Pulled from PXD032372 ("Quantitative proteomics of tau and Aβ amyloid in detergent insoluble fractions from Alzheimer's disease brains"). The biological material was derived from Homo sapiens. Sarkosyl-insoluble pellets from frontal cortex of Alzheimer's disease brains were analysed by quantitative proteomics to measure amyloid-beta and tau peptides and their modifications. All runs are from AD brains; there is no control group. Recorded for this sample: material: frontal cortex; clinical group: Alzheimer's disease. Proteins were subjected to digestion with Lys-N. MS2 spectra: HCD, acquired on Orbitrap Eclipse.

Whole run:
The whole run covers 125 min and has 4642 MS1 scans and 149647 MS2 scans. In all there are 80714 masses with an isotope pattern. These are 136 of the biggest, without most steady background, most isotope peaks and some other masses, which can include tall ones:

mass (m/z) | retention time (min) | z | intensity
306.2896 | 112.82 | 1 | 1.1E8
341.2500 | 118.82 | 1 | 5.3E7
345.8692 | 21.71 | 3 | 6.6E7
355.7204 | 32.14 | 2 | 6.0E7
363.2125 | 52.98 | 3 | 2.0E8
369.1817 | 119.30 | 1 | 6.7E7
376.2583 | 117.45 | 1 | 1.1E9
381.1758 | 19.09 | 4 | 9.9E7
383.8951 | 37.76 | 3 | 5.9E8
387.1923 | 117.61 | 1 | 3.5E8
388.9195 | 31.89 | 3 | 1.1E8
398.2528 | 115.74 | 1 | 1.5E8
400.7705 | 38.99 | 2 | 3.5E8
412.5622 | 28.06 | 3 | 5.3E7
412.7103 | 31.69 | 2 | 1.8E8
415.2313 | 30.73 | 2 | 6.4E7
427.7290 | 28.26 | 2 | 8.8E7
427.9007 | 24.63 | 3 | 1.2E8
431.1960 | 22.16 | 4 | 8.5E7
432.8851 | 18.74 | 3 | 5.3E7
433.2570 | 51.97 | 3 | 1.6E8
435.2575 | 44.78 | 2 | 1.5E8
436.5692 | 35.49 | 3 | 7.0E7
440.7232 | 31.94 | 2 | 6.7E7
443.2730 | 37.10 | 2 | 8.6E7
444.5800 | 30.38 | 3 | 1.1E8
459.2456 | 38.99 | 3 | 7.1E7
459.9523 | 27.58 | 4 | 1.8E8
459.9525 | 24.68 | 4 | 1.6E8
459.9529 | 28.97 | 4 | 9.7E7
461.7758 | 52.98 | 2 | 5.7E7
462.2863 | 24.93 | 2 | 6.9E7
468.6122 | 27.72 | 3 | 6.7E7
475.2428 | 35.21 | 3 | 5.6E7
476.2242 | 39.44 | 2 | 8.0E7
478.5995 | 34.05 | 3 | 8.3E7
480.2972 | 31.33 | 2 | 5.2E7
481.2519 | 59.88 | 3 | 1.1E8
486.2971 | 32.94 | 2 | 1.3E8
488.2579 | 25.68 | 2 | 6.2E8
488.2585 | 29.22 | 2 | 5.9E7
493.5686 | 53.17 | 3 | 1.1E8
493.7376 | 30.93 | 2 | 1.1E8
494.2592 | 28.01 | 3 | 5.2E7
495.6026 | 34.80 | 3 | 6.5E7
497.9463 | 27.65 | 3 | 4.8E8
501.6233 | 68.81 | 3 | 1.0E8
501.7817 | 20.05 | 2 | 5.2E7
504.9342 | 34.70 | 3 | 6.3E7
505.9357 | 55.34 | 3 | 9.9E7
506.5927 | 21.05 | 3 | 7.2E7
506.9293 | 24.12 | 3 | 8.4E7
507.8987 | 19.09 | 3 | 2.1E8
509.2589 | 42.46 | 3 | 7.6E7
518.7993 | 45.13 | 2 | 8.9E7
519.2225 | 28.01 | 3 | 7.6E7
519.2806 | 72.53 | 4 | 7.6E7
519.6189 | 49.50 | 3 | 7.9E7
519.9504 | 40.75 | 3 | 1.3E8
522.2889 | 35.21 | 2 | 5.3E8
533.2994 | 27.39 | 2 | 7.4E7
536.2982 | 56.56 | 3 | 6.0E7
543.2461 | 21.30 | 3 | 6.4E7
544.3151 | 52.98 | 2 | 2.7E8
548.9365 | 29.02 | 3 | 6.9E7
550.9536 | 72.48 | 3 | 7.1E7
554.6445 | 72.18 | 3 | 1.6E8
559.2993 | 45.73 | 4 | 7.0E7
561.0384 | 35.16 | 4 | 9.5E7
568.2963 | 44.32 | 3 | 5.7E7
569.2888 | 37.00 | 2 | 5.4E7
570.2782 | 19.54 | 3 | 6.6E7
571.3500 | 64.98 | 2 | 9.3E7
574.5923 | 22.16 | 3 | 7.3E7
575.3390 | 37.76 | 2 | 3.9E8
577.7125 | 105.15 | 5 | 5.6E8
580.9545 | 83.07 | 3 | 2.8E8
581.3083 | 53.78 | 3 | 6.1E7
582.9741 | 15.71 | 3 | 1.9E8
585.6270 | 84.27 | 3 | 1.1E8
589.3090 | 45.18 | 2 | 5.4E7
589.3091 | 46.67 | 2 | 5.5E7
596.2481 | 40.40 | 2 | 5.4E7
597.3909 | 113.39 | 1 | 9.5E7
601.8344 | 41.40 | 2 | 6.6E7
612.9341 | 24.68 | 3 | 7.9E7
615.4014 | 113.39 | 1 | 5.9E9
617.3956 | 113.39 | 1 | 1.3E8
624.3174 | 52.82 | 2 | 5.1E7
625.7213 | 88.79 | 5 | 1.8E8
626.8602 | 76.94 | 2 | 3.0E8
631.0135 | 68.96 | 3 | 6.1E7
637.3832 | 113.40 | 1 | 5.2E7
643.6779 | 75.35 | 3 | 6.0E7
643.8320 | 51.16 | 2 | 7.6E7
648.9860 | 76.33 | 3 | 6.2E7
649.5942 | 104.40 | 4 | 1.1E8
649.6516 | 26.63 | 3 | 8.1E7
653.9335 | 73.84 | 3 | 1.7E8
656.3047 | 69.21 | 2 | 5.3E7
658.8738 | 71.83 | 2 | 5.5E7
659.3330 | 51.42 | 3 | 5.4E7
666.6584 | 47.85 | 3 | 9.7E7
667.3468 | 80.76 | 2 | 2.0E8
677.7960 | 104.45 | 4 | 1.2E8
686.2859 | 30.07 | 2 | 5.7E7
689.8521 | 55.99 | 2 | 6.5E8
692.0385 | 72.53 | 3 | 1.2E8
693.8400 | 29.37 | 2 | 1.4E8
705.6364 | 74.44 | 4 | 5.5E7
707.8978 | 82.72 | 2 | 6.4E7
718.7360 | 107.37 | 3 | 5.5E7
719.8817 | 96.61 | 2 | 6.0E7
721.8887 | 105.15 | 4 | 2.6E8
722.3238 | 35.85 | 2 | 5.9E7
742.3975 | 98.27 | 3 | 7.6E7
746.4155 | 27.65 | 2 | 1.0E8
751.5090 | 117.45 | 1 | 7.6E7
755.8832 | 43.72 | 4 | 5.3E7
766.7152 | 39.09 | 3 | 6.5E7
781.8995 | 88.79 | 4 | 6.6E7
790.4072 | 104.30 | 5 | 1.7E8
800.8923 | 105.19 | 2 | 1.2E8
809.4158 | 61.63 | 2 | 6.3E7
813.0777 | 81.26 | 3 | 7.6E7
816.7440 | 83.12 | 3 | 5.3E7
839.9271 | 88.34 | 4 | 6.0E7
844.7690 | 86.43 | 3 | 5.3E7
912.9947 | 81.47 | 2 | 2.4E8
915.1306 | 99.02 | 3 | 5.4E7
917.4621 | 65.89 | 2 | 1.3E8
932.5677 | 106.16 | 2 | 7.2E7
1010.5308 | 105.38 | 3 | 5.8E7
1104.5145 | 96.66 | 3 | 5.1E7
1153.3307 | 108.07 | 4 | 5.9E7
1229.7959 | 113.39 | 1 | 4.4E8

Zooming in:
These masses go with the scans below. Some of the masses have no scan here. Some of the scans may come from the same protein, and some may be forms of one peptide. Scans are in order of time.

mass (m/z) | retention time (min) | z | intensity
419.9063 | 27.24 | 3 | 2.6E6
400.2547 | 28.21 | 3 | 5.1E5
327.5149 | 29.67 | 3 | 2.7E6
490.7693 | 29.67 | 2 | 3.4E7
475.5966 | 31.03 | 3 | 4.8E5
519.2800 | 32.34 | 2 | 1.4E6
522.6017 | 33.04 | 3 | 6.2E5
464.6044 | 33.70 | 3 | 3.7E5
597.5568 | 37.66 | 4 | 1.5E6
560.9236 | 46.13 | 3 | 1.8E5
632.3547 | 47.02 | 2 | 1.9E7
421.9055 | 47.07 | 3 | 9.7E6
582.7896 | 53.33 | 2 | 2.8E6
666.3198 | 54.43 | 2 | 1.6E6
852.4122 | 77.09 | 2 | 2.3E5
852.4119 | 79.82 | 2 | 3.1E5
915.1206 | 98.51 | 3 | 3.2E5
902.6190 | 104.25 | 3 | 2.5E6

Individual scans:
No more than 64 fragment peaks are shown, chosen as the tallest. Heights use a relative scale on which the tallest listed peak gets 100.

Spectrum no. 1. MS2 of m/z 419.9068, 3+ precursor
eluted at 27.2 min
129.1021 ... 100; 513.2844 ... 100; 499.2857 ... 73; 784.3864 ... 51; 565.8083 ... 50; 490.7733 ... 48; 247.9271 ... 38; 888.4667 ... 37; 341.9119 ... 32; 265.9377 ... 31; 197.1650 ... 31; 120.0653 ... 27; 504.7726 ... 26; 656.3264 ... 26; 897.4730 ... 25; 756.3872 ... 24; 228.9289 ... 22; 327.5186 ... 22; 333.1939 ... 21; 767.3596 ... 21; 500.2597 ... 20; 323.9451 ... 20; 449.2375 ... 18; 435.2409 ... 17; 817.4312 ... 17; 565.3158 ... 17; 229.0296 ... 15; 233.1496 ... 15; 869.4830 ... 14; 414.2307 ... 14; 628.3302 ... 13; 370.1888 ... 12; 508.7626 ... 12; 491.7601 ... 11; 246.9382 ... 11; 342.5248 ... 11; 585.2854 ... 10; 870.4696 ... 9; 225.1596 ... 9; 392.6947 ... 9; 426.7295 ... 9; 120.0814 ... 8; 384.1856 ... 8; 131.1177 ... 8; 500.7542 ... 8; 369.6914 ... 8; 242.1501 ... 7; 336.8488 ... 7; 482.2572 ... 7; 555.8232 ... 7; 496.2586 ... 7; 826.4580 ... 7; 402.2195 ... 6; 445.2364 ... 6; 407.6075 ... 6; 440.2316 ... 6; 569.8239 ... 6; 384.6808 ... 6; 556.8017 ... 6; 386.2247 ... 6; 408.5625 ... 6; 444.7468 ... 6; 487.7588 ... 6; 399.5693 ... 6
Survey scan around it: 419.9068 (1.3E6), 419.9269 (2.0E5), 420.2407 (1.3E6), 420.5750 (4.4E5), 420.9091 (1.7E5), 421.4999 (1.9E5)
Assigned peaks:
888.4667,y_7
508.7626,y_8²⁺
565.3158,y_9²⁺
499.2857,b_4
869.4830,b_7
435.2409,b_7²⁺
555.8232,b_9²⁺
628.3302,y_5-H2O
870.4696,y_7-H2O
500.2597,y_8-NH3²⁺
556.8017,y_9-NH3²⁺
225.1596,b_2-NH3
482.2572,b_4-NH3
426.7295,b_7-NH3²⁺
490.7733,b_8-NH3²⁺
414.2307,precursor-NH3³⁺
What it could be:
* KIQELQEKLE - 95%
From: Citron Rho-interacting kinase (CIT, O14578)

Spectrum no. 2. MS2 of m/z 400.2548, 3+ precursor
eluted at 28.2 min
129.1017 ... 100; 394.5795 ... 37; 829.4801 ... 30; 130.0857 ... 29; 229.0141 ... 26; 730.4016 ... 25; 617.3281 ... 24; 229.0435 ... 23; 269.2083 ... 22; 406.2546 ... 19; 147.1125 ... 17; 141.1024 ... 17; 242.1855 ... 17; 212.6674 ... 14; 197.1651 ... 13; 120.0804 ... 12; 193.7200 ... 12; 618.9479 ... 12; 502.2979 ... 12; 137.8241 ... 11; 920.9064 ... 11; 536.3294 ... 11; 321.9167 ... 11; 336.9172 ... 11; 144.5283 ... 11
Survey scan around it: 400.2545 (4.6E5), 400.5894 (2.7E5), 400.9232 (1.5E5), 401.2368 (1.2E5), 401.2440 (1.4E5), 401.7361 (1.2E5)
Assigned peaks:
147.1125,y_1
502.2979,y_4
617.3281,y_5
730.4016,y_6
829.4801,y_7
242.1855,b_2
406.2546,b_7²⁺
129.1017,y_1-H2O
130.0857,y_1-NH3
394.5795,precursor-NH3³⁺
What it could be:
* KIKVLDNQIK - 99%
From: Citron Rho-interacting kinase (CIT, O14578)

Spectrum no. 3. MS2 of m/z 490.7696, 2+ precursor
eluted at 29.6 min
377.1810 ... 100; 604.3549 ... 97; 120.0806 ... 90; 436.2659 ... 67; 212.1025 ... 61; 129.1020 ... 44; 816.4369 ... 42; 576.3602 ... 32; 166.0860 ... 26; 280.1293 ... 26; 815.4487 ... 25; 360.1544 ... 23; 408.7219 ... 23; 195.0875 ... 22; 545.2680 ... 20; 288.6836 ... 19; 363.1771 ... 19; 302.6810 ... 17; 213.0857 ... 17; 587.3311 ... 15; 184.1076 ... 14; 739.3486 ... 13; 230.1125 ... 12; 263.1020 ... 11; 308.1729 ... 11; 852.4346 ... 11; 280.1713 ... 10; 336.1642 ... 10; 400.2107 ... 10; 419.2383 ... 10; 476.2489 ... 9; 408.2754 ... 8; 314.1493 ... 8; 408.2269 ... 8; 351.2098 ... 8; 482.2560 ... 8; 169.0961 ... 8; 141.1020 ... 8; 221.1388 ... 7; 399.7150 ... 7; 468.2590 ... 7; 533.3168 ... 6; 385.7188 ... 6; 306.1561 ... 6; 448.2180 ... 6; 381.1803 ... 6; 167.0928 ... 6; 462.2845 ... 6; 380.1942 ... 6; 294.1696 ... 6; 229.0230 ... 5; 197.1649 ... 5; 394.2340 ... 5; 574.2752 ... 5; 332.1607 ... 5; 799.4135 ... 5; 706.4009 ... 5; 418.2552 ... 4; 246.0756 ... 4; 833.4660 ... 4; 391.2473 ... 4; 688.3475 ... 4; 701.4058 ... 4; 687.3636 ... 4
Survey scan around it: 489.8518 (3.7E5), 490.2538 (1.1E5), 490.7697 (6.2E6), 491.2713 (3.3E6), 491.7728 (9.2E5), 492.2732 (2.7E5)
Assigned peaks:
166.0860,y_1
280.1293,y_2
377.1810,y_3
448.2180,y_4
545.2680,y_5
739.3486,y_7
852.4346,y_8
436.2659,b_4
533.3168,b_5
604.3549,b_6
302.6810,b_6²⁺
701.4058,b_7
351.2098,b_7²⁺
815.4487,b_8
408.2269,b_8²⁺
263.1020,y_2-NH3
360.1544,y_3-NH3
418.2552,b_4-H2O
419.2383,b_4-NH3
587.3311,b_6-NH3
294.1696,b_6-NH3²⁺
399.7150,b_8-NH3²⁺
576.3602,a_6
482.2560,precursor-NH3²⁺
141.1020,int. PA-CO
167.0928,int. GH-CO
169.0961,int. PA
184.1076,int. PN-CO
195.0875,int. GH
212.1025,int. PN
306.1561,int. HPA
308.1729,int. IGH
363.1771,int. GHPA
380.1942,int. PAPN
120.0806,Imm-F
What it could be:
* KIGHPAPNF - 99%
From: Peroxiredoxin-1 (PRDX1, Q06830)

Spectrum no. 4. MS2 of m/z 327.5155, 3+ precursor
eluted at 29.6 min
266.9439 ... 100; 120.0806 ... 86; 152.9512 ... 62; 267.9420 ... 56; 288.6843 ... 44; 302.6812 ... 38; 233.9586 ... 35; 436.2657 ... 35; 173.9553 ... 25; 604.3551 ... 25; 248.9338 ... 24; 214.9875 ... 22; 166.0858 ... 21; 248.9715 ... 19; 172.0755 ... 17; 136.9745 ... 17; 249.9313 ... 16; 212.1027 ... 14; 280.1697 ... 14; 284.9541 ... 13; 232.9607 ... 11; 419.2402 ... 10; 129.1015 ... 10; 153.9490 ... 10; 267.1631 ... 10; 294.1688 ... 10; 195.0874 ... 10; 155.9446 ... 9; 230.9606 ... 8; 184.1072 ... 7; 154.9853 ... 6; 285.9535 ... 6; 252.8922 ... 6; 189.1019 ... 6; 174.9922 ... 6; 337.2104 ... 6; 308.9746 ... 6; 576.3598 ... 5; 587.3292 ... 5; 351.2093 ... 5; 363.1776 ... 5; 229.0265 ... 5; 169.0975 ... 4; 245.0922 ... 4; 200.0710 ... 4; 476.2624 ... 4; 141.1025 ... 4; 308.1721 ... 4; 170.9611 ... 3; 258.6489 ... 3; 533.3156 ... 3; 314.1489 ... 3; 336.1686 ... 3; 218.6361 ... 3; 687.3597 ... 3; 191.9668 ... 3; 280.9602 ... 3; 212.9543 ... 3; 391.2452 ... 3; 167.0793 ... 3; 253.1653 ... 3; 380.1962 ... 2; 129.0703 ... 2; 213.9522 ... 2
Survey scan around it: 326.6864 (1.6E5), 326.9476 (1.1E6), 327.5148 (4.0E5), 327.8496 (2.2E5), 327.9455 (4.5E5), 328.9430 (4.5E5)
The same neutral mass as scan 3, in a different charge state and at about the same time. The peaks in common include that scan's b_4, b_5, b_6, b_6²⁺, b_7²⁺ and y_1.
Assigned peaks:
166.0858,y_1
436.2657,b_4
218.6361,b_4²⁺
533.3156,b_5
267.1631,b_5²⁺
604.3551,b_6
302.6812,b_6²⁺
351.2093,b_7²⁺
141.1025,b_3-H2O²⁺
419.2402,b_4-NH3
258.6489,b_5-NH3²⁺
587.3292,b_6-NH3
294.1688,b_6-NH3²⁺
576.3598,a_6
308.1721,int. IGH
363.1776,int. GHPA
120.0806,Imm-F
What it could be:
* KIGHPAPNF - 99%
From: Peroxiredoxin-1 (PRDX1, Q06830)

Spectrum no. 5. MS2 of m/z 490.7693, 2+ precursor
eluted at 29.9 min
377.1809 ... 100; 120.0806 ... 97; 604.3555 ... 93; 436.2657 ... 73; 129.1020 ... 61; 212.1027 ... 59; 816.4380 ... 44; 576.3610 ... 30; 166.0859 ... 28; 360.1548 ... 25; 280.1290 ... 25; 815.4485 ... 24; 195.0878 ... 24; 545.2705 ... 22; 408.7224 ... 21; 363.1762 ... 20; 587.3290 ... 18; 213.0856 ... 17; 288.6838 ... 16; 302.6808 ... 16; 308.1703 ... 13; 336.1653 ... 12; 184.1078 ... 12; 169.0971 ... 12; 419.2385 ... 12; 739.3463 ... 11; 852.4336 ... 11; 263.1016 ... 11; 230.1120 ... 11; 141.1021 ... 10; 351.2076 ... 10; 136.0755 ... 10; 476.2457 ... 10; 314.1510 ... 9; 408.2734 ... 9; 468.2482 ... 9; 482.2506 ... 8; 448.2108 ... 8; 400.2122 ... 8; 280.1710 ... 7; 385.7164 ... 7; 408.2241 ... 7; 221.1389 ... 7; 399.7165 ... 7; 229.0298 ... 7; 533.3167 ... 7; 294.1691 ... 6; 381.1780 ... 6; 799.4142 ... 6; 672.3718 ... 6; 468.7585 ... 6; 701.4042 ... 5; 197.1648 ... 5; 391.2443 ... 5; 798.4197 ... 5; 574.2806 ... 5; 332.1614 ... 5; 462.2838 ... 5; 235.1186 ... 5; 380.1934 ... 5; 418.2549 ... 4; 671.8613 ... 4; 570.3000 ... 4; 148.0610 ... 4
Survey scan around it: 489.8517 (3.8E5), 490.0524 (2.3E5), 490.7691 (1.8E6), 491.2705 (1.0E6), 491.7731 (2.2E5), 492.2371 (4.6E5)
Same precursor as scan 3 and at about the same time. Shared peaks include scan 3's b_8, b_8²⁺, y_1, y_2, y_3, y_5, y_7 and y_8.
Assigned peaks:
166.0859,y_1
280.1290,y_2
377.1809,y_3
545.2705,y_5
739.3463,y_7
852.4336,y_8
436.2657,b_4
533.3167,b_5
604.3555,b_6
302.6808,b_6²⁺
701.4042,b_7
351.2076,b_7²⁺
815.4485,b_8
408.2241,b_8²⁺
263.1016,y_2-NH3
360.1548,y_3-NH3
418.2549,b_4-H2O
419.2385,b_4-NH3
587.3290,b_6-NH3
294.1691,b_6-NH3²⁺
798.4197,b_8-NH3
399.7165,b_8-NH3²⁺
408.2734,a_4
576.3610,a_6
482.2506,precursor-NH3²⁺
141.1021,int. PA-CO
169.0971,int. PA
184.1078,int. PN-CO
195.0878,int. GH
212.1027,int. PN
235.1186,int. HP
308.1703,int. IGH
363.1762,int. GHPA
380.1934,int. PAPN
120.0806,Imm-F
What it could be:
* KIGHPAPNF - 99%
From: Peroxiredoxin-1 (PRDX1, Q06830)

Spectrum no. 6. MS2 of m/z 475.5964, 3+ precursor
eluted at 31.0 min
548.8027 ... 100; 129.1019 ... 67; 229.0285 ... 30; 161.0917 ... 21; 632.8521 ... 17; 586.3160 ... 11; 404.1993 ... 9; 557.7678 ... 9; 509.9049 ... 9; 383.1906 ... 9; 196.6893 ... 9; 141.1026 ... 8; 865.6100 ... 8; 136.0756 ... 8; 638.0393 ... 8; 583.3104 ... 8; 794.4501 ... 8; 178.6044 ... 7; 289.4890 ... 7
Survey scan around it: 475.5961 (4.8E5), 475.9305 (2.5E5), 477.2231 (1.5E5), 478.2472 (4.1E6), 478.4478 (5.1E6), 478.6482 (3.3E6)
Assigned peaks:
161.0917,y_2
586.3160,b_6
548.8027,b_11²⁺
632.8521,b_13²⁺
383.1906,b_4-NH3
794.4501,b_8-NH3
What it could be:
* KSSPSVKPAVDPAAA - 60%
From: Anamorsin (CIAPIN1, Q6FI81), if the peptide is right

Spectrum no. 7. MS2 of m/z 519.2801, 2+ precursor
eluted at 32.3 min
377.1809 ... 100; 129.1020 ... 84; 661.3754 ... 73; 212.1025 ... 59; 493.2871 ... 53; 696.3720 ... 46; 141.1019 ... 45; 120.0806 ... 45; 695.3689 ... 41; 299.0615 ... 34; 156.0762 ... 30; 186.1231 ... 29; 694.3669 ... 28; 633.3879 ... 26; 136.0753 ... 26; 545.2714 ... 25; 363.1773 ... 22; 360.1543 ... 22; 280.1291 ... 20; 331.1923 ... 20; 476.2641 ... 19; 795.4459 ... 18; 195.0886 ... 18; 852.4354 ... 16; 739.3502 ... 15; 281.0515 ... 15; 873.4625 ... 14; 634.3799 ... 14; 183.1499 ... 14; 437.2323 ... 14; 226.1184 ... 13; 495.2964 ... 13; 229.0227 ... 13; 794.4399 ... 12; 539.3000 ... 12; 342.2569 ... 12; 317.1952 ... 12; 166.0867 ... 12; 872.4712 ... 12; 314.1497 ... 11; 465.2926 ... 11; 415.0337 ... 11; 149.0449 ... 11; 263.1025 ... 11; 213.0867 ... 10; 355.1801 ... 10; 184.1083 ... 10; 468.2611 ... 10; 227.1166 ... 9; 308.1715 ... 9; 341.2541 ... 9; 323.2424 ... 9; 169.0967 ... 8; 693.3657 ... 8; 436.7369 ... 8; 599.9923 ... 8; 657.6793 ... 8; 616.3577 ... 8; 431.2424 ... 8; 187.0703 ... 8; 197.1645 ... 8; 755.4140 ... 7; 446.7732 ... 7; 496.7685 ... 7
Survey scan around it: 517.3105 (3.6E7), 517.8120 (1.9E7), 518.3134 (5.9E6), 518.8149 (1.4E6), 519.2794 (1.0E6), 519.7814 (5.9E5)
Against scan 4, this peptide measures about 57.02 Da heavier. Shared peaks include scan 4's y_1. Shifted by that mass, divided by the ion's charge: that scan's b_4 to 493.2871, b_6 to 661.3754, b_6²⁺ to 331.1923.
Assigned peaks:
166.0867,y_1
280.1291,y_2
377.1809,y_3
545.2714,y_5
739.3502,y_7
852.4354,y_8
186.1231,b_1
493.2871,b_4
661.3754,b_6
331.1923,b_6²⁺
872.4712,b_8
436.7369,b_8²⁺
263.1025,y_2-NH3
360.1543,y_3-NH3
476.2641,b_4-NH3
465.2926,a_4
308.1715,int. IGH
363.1773,int. GHPA
120.0806,Imm-F
What it could be:
* [+57.0215]-KIGHPAPNF - 75%
* K[+57.0215]IGHPAPNF - 10%
From: Peroxiredoxin-1 (PRDX1, Q06830)

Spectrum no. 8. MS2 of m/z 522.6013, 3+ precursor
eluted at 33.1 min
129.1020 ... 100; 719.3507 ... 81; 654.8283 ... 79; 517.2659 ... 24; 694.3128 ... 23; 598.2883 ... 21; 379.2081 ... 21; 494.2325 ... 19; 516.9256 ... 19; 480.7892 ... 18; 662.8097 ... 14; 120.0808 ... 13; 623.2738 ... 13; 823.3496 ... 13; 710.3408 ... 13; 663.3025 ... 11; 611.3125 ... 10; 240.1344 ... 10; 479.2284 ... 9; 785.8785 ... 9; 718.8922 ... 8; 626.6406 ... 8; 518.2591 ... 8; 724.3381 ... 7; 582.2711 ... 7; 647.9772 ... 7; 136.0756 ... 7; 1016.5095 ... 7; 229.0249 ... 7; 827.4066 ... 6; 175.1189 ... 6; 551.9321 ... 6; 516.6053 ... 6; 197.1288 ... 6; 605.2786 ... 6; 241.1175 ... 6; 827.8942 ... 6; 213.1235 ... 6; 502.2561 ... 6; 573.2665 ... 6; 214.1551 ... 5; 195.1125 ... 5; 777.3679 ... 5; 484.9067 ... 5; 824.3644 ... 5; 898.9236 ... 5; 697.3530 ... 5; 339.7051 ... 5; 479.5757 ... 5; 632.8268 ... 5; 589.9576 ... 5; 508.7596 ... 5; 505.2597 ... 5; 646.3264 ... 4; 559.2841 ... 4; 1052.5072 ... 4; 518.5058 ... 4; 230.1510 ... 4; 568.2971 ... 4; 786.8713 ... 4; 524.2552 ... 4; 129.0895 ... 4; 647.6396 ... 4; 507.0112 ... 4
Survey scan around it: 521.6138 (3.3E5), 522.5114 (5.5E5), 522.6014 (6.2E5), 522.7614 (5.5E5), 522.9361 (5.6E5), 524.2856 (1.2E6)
Assigned peaks:
339.7051,y_5²⁺
611.3125,y_10²⁺
654.8283,y_11²⁺
719.3507,y_12²⁺
1016.5095,y_8-NH3
508.7596,y_8-NH3²⁺
559.2841,y_9-NH3²⁺
710.3408,y_12-H2O²⁺
240.1344,b_2-H2O
241.1175,b_2-NH3
230.1510,a_2
516.9256,precursor-NH3³⁺
120.0808,Imm-F
What it could be:
* KESSTPEEFSRRL - 90%
From: Citron Rho-interacting kinase (CIT, O14578)
Likely also present: KQIM[+15.9949]GGFKETKEAEDGFR, charge 4, m/z 522.51; its peaks: y_1 175.1189, y_3 379.2081, y_4 494.2325, y_5 623.2738, y_6 694.3128, y_7 823.3496

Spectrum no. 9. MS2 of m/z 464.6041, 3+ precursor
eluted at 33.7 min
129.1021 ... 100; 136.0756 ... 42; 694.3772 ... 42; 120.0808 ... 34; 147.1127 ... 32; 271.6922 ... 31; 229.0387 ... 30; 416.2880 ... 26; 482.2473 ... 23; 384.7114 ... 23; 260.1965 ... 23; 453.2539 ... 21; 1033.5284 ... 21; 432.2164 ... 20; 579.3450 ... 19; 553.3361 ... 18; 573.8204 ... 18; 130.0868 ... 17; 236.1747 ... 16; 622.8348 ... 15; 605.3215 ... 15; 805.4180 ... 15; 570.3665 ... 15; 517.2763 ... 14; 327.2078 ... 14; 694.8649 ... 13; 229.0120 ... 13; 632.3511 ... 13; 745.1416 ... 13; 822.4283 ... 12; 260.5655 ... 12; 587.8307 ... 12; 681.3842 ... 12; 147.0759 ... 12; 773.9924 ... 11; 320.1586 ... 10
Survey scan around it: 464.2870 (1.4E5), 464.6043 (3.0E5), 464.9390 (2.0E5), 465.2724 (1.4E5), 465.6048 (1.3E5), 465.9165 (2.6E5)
Assigned peaks:
147.1127,y_1
260.1965,y_2
416.2880,y_4
579.3450,y_5
694.3772,y_6
822.4283,y_7
632.3511,y_11²⁺
570.3665,b_5
1033.5284,b_9
517.2763,b_9²⁺
129.1021,y_1-H2O
130.0868,y_1-NH3
805.4180,y_7-NH3
553.3361,b_5-NH3
320.1586,int. YGV
136.0756,Imm-Y
What it could be:
* KRTIAQDYGVLK - 99%
From: Peroxiredoxin-1 (PRDX1, Q06830)

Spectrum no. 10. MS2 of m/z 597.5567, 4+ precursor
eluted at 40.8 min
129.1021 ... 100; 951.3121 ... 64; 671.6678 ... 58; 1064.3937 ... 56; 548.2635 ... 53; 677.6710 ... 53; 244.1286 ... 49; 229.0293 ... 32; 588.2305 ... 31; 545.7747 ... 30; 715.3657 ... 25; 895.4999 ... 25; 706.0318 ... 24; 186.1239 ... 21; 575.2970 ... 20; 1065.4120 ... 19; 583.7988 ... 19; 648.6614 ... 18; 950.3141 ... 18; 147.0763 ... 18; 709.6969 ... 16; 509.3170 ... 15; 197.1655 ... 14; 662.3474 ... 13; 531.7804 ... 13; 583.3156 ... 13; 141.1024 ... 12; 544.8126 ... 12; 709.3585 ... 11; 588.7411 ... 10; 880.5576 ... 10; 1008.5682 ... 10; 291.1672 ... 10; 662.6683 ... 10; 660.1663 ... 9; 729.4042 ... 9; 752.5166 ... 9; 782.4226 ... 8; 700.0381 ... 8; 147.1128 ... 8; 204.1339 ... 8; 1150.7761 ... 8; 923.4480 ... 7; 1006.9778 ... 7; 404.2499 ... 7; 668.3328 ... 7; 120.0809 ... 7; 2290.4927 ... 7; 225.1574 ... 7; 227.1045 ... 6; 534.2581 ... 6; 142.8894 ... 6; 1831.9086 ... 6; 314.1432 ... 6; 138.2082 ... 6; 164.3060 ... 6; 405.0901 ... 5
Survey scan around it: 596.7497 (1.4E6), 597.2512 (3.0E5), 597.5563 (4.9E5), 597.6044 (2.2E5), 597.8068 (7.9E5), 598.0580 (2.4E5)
Assigned peaks: none
What it could be: no peptide assigned

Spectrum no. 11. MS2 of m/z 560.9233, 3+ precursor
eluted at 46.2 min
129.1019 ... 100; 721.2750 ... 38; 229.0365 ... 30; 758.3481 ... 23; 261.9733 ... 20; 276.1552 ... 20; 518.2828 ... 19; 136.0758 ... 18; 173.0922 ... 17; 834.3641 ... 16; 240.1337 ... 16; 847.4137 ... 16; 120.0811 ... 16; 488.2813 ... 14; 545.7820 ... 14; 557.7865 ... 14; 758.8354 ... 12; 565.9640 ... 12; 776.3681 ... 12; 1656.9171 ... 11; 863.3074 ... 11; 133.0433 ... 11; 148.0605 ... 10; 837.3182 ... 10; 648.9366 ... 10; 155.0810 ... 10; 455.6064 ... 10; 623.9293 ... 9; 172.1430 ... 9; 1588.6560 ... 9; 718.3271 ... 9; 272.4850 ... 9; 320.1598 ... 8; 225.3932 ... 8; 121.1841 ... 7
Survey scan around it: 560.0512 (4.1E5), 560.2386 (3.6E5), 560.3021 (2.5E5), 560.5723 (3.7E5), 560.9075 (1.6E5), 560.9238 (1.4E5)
Assigned peaks:
148.0605,y_1
276.1552,y_2
518.2828,y_4
776.3681,y_6
847.4137,y_7
721.2750,b_6
834.3641,b_7
758.8354,b_13-NH3²⁺
133.0433,Imm-C(cam)
What it could be:
* KNC[+57.0215]TC[+57.0215]GLAEELEKE - 90%
From: Anamorsin (CIAPIN1, Q6FI81)

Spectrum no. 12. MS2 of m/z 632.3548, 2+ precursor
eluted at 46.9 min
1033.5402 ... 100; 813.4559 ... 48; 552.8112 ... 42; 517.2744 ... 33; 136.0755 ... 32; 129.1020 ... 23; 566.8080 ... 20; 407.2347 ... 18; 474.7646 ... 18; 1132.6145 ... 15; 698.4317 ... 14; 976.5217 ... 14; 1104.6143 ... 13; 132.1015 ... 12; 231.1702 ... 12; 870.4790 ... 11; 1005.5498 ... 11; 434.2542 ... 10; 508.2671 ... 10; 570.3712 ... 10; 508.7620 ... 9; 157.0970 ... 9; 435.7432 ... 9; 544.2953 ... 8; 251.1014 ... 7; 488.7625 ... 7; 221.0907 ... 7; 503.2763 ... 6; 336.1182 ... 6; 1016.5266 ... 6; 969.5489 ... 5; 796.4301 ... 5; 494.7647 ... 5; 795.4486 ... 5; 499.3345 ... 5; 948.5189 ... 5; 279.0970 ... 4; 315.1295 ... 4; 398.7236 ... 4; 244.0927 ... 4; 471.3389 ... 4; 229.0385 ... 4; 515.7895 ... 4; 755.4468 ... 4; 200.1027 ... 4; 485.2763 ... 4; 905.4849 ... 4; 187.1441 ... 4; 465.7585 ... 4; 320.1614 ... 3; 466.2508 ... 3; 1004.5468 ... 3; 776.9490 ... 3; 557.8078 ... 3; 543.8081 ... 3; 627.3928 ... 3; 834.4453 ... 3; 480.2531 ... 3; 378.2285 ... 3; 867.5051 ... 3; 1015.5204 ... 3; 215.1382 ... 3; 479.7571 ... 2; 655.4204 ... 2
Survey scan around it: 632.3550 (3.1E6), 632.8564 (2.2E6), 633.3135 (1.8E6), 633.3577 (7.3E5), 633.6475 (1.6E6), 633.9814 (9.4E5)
Against scan 9, this peptide measures about 128.10 Da lighter. Recurring here: scan 9's b_5, b_9 and b_9²⁺. Shifted by that mass: that scan's y_2 to 132.1015 (y_1 here).
Assigned peaks:
132.1015,y_1
231.1702,y_2
499.3345,b_4
570.3712,b_5
698.4317,b_6
813.4559,b_7
407.2347,b_7²⁺
976.5217,b_8
488.7625,b_8²⁺
1033.5402,b_9
517.2744,b_9²⁺
1132.6145,b_10
566.8080,b_10²⁺
795.4486,b_7-H2O
796.4301,b_7-NH3
479.7571,b_8-H2O²⁺
480.2531,b_8-NH3²⁺
508.2671,b_9-H2O²⁺
508.7620,b_9-NH3²⁺
557.8078,b_10-H2O²⁺
471.3389,a_4
948.5189,a_8
1005.5498,a_9
1104.6143,a_10
129.1020,int. GV-CO
157.0970,int. GV
187.1441,int. TI-CO
200.1027,int. AQ
215.1382,int. TI
221.0907,int. YG
244.0927,int. QD
251.1014,int. DY-CO
279.0970,int. DY
315.1295,int. AQD
320.1614,int. YGV
336.1182,int. DYG
136.0755,Imm-Y
What it could be:
* KRTIAQDYGVL - 99%
From: Peroxiredoxin-1 (PRDX1, Q06830)

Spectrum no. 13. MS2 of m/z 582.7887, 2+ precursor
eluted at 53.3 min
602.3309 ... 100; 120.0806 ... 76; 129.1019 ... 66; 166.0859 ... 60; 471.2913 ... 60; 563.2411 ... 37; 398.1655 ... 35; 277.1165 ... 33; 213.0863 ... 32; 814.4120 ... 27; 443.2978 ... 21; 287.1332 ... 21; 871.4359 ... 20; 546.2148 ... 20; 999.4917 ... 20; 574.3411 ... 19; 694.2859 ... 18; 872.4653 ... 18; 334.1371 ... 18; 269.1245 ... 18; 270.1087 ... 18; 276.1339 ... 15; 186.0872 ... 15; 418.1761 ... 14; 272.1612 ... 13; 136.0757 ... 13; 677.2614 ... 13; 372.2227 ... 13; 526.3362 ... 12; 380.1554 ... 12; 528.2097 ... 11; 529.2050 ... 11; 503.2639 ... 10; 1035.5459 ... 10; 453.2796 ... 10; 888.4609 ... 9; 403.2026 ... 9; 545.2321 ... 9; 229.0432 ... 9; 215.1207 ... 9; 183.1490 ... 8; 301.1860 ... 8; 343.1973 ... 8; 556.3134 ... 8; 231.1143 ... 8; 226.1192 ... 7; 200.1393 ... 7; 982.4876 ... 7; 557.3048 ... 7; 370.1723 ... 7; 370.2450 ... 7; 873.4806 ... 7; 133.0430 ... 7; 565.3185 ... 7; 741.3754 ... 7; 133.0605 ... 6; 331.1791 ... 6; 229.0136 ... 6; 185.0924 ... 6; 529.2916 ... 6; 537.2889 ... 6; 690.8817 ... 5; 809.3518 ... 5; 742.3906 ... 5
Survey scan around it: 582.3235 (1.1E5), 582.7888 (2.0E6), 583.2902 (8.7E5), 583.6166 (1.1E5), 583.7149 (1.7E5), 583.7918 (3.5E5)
Assigned peaks:
166.0859,y_1
563.2411,y_5
694.2859,y_6
200.1393,b_2
301.1860,b_3
372.2227,b_4
471.2913,b_5
602.3309,b_6
814.4120,b_8
871.4359,b_9
999.4917,b_10
276.1339,y_2-H2O
277.1165,y_2-NH3
334.1371,y_3-NH3
545.2321,y_5-H2O
546.2148,y_5-NH3
677.2614,y_6-NH3
453.2796,b_5-H2O
443.2978,a_5
574.3411,a_6
185.0924,int. PD-CO
186.0872,int. GQ
213.0863,int. PD
231.1143,int. VM
270.1087,int. PDG
272.1612,int. TAV
343.1973,int. ATAV
398.1655,int. PDGQ
403.2026,int. TAVM
120.0806,Imm-F
What it could be:
* KATAVMPDGQF - 99%
From: Peroxiredoxin-1 (PRDX1, Q06830)

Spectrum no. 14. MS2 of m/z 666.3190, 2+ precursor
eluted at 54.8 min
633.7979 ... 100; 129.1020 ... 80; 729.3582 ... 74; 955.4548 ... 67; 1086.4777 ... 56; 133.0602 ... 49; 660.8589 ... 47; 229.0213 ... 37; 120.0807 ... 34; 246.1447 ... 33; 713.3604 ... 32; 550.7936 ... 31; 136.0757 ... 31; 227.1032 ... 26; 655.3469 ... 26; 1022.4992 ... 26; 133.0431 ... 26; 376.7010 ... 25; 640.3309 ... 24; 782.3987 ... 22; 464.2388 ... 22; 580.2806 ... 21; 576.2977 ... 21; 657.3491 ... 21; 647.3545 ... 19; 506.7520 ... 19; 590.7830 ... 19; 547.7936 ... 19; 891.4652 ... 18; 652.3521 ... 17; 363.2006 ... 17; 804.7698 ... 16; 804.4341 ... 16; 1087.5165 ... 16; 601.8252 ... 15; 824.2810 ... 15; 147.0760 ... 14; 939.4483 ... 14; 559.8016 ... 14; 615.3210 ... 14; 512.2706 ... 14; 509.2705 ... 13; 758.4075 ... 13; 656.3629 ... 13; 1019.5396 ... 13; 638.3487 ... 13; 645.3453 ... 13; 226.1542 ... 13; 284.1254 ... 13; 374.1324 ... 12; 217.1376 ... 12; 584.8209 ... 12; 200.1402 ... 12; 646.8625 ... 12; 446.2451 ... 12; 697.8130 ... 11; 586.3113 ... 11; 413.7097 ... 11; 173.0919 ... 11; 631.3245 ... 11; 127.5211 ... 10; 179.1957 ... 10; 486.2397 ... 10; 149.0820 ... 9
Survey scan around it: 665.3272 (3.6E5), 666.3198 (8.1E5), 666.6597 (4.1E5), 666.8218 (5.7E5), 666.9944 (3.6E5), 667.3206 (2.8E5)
Assigned peaks:
133.0602,y_1
246.1447,y_2
226.1542,b_2
615.3210,b_5
729.3582,b_6
413.7097,b_7²⁺
955.4548,b_8
1022.4992,b_9-CH4SO
What it could be:
* KPM[+15.9949]EINPEMLN - 99%
From: Ubiquitin carboxyl-terminal hydrolase isozyme L1 (UCHL1, P09936)

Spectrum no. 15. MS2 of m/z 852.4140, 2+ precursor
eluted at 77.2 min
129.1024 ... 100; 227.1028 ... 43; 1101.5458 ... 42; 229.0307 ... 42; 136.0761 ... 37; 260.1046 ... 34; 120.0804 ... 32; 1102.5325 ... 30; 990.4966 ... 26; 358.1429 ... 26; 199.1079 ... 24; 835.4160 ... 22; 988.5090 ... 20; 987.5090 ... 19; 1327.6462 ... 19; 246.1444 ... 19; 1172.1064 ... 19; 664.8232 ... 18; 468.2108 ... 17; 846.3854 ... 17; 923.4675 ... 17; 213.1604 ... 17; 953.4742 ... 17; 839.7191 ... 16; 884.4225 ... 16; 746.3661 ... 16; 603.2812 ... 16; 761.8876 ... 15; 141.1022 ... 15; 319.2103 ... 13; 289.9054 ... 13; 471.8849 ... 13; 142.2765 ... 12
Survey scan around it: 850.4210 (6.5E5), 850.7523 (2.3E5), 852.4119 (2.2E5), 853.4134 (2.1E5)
Compared with scan 14, the neutral mass is about 372.19 Da heavier. The peaks in common include scan 14's y_2. Shifted by that mass: that scan's b_5 to 987.5090 (b_8 here), b_6 to 1101.5458 (b_9 here), b_8 to 1327.6462 (b_11 here).
Assigned peaks:
246.1444,y_2
603.2812,y_5
260.1046,b_2
987.5090,b_8
1101.5458,b_9
1327.6462,b_11
988.5090,b_8 M+1
What it could be:
* MQLKPM[+15.9949]EINPEMLN - 90%
From: Ubiquitin carboxyl-terminal hydrolase isozyme L1 (UCHL1, P09936)

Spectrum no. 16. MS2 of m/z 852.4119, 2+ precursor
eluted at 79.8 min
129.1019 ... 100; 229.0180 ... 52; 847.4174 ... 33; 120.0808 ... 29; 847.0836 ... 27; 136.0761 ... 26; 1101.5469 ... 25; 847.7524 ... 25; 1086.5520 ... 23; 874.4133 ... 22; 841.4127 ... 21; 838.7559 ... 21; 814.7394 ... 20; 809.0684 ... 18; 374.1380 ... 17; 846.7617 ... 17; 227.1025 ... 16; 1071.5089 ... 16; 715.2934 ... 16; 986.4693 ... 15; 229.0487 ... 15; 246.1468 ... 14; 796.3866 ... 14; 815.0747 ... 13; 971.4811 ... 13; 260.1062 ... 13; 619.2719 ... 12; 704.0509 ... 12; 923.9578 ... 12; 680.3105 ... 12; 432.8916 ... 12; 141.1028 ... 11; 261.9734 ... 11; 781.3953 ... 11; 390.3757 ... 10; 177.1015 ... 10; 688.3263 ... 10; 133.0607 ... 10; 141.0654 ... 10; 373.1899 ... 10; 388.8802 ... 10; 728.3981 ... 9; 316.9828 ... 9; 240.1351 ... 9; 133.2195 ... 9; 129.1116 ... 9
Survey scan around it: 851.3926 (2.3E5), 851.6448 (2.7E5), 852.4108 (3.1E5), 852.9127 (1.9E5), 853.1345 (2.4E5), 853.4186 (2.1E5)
The same precursor as scan 15, but 3 min later. The peaks in common include that scan's b_2, b_9 and y_2.
Assigned peaks:
133.0607,y_1
246.1468,y_2
260.1062,b_2
373.1899,b_3
874.4133,b_7
1101.5469,b_9
What it could be:
* MQLKPM[+15.9949]EINPEMLN - 90%
From: Ubiquitin carboxyl-terminal hydrolase isozyme L1 (UCHL1, P09936)

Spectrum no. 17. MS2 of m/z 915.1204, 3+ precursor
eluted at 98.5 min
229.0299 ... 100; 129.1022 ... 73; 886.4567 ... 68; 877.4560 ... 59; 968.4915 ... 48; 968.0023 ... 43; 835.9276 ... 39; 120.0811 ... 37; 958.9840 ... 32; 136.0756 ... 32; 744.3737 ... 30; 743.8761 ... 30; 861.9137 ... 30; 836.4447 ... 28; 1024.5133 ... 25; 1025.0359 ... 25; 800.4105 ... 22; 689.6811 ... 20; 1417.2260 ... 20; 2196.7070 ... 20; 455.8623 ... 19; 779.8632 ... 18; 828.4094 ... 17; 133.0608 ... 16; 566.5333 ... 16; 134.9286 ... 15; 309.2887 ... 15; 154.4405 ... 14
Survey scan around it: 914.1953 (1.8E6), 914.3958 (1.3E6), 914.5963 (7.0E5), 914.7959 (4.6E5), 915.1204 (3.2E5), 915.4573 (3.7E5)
Assigned peaks:
743.8761,b_13²⁺
800.4105,b_14²⁺
835.9276,b_15²⁺
886.4567,b_16²⁺
968.0023,b_17²⁺
1024.5133,b_18²⁺
877.4560,b_16-H2O²⁺
958.9840,b_17-H2O²⁺
136.0756,Imm-Y
744.3737,b_13²⁺ M+1
What it could be:
* KASETQRSLLEQDLATYITEC[+57.0215]SSL - 60%
From: Citron Rho-interacting kinase (CIT, O14578), if the peptide is right

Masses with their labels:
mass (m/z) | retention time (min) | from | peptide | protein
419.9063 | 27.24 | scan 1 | KIQELQEKLE | CIT
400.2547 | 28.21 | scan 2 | KIKVLDNQIK | CIT
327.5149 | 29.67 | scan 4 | KIGHPAPNF | PRDX1
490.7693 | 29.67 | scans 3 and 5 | KIGHPAPNF | PRDX1
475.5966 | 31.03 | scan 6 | KSSPSVKPAVDPAAA (uncertain) | CIAPIN1, if the peptide is right
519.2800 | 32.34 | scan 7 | [+57.0215]-KIGHPAPNF (site uncertain) | PRDX1
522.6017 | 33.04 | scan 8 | KESSTPEEFSRRL | CIT
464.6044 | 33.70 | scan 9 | KRTIAQDYGVLK | PRDX1
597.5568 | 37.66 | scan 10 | no label | -
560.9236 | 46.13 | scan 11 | KNC[+57.0215]TC[+57.0215]GLAEELEKE | CIAPIN1
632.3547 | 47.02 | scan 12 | KRTIAQDYGVL | PRDX1
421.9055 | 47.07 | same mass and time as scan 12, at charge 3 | KRTIAQDYGVL | PRDX1
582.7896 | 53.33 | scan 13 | KATAVMPDGQF | PRDX1
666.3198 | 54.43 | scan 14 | KPM[+15.9949]EINPEMLN | UCHL1
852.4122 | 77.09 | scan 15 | MQLKPM[+15.9949]EINPEMLN | UCHL1
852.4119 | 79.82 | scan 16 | MQLKPM[+15.9949]EINPEMLN | UCHL1
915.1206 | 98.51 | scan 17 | KASETQRSLLEQDLATYITEC[+57.0215]SSL (uncertain) | CIT, if the peptide is right
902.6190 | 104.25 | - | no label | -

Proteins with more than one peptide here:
- Scans 1, 2 and 8: 3 peptides of Citron Rho-interacting kinase (CIT, O14578). These scans cover residues 637-646, 724-733 and 1341-1353 of its 2027 residues. Scan 17 may belong here too.
- Scans 3, 4, 5, 7, 9, 12 and 13: 4 peptides of Peroxiredoxin-1 (PRDX1, Q06830). These scans cover residues 7-26 and 109-120 of its 199 residues.
- Scans 14, 15 and 16: 2 peptides of Ubiquitin carboxyl-terminal hydrolase isozyme L1 (UCHL1, P09936). These scans cover residues 1-14 of its 223 residues.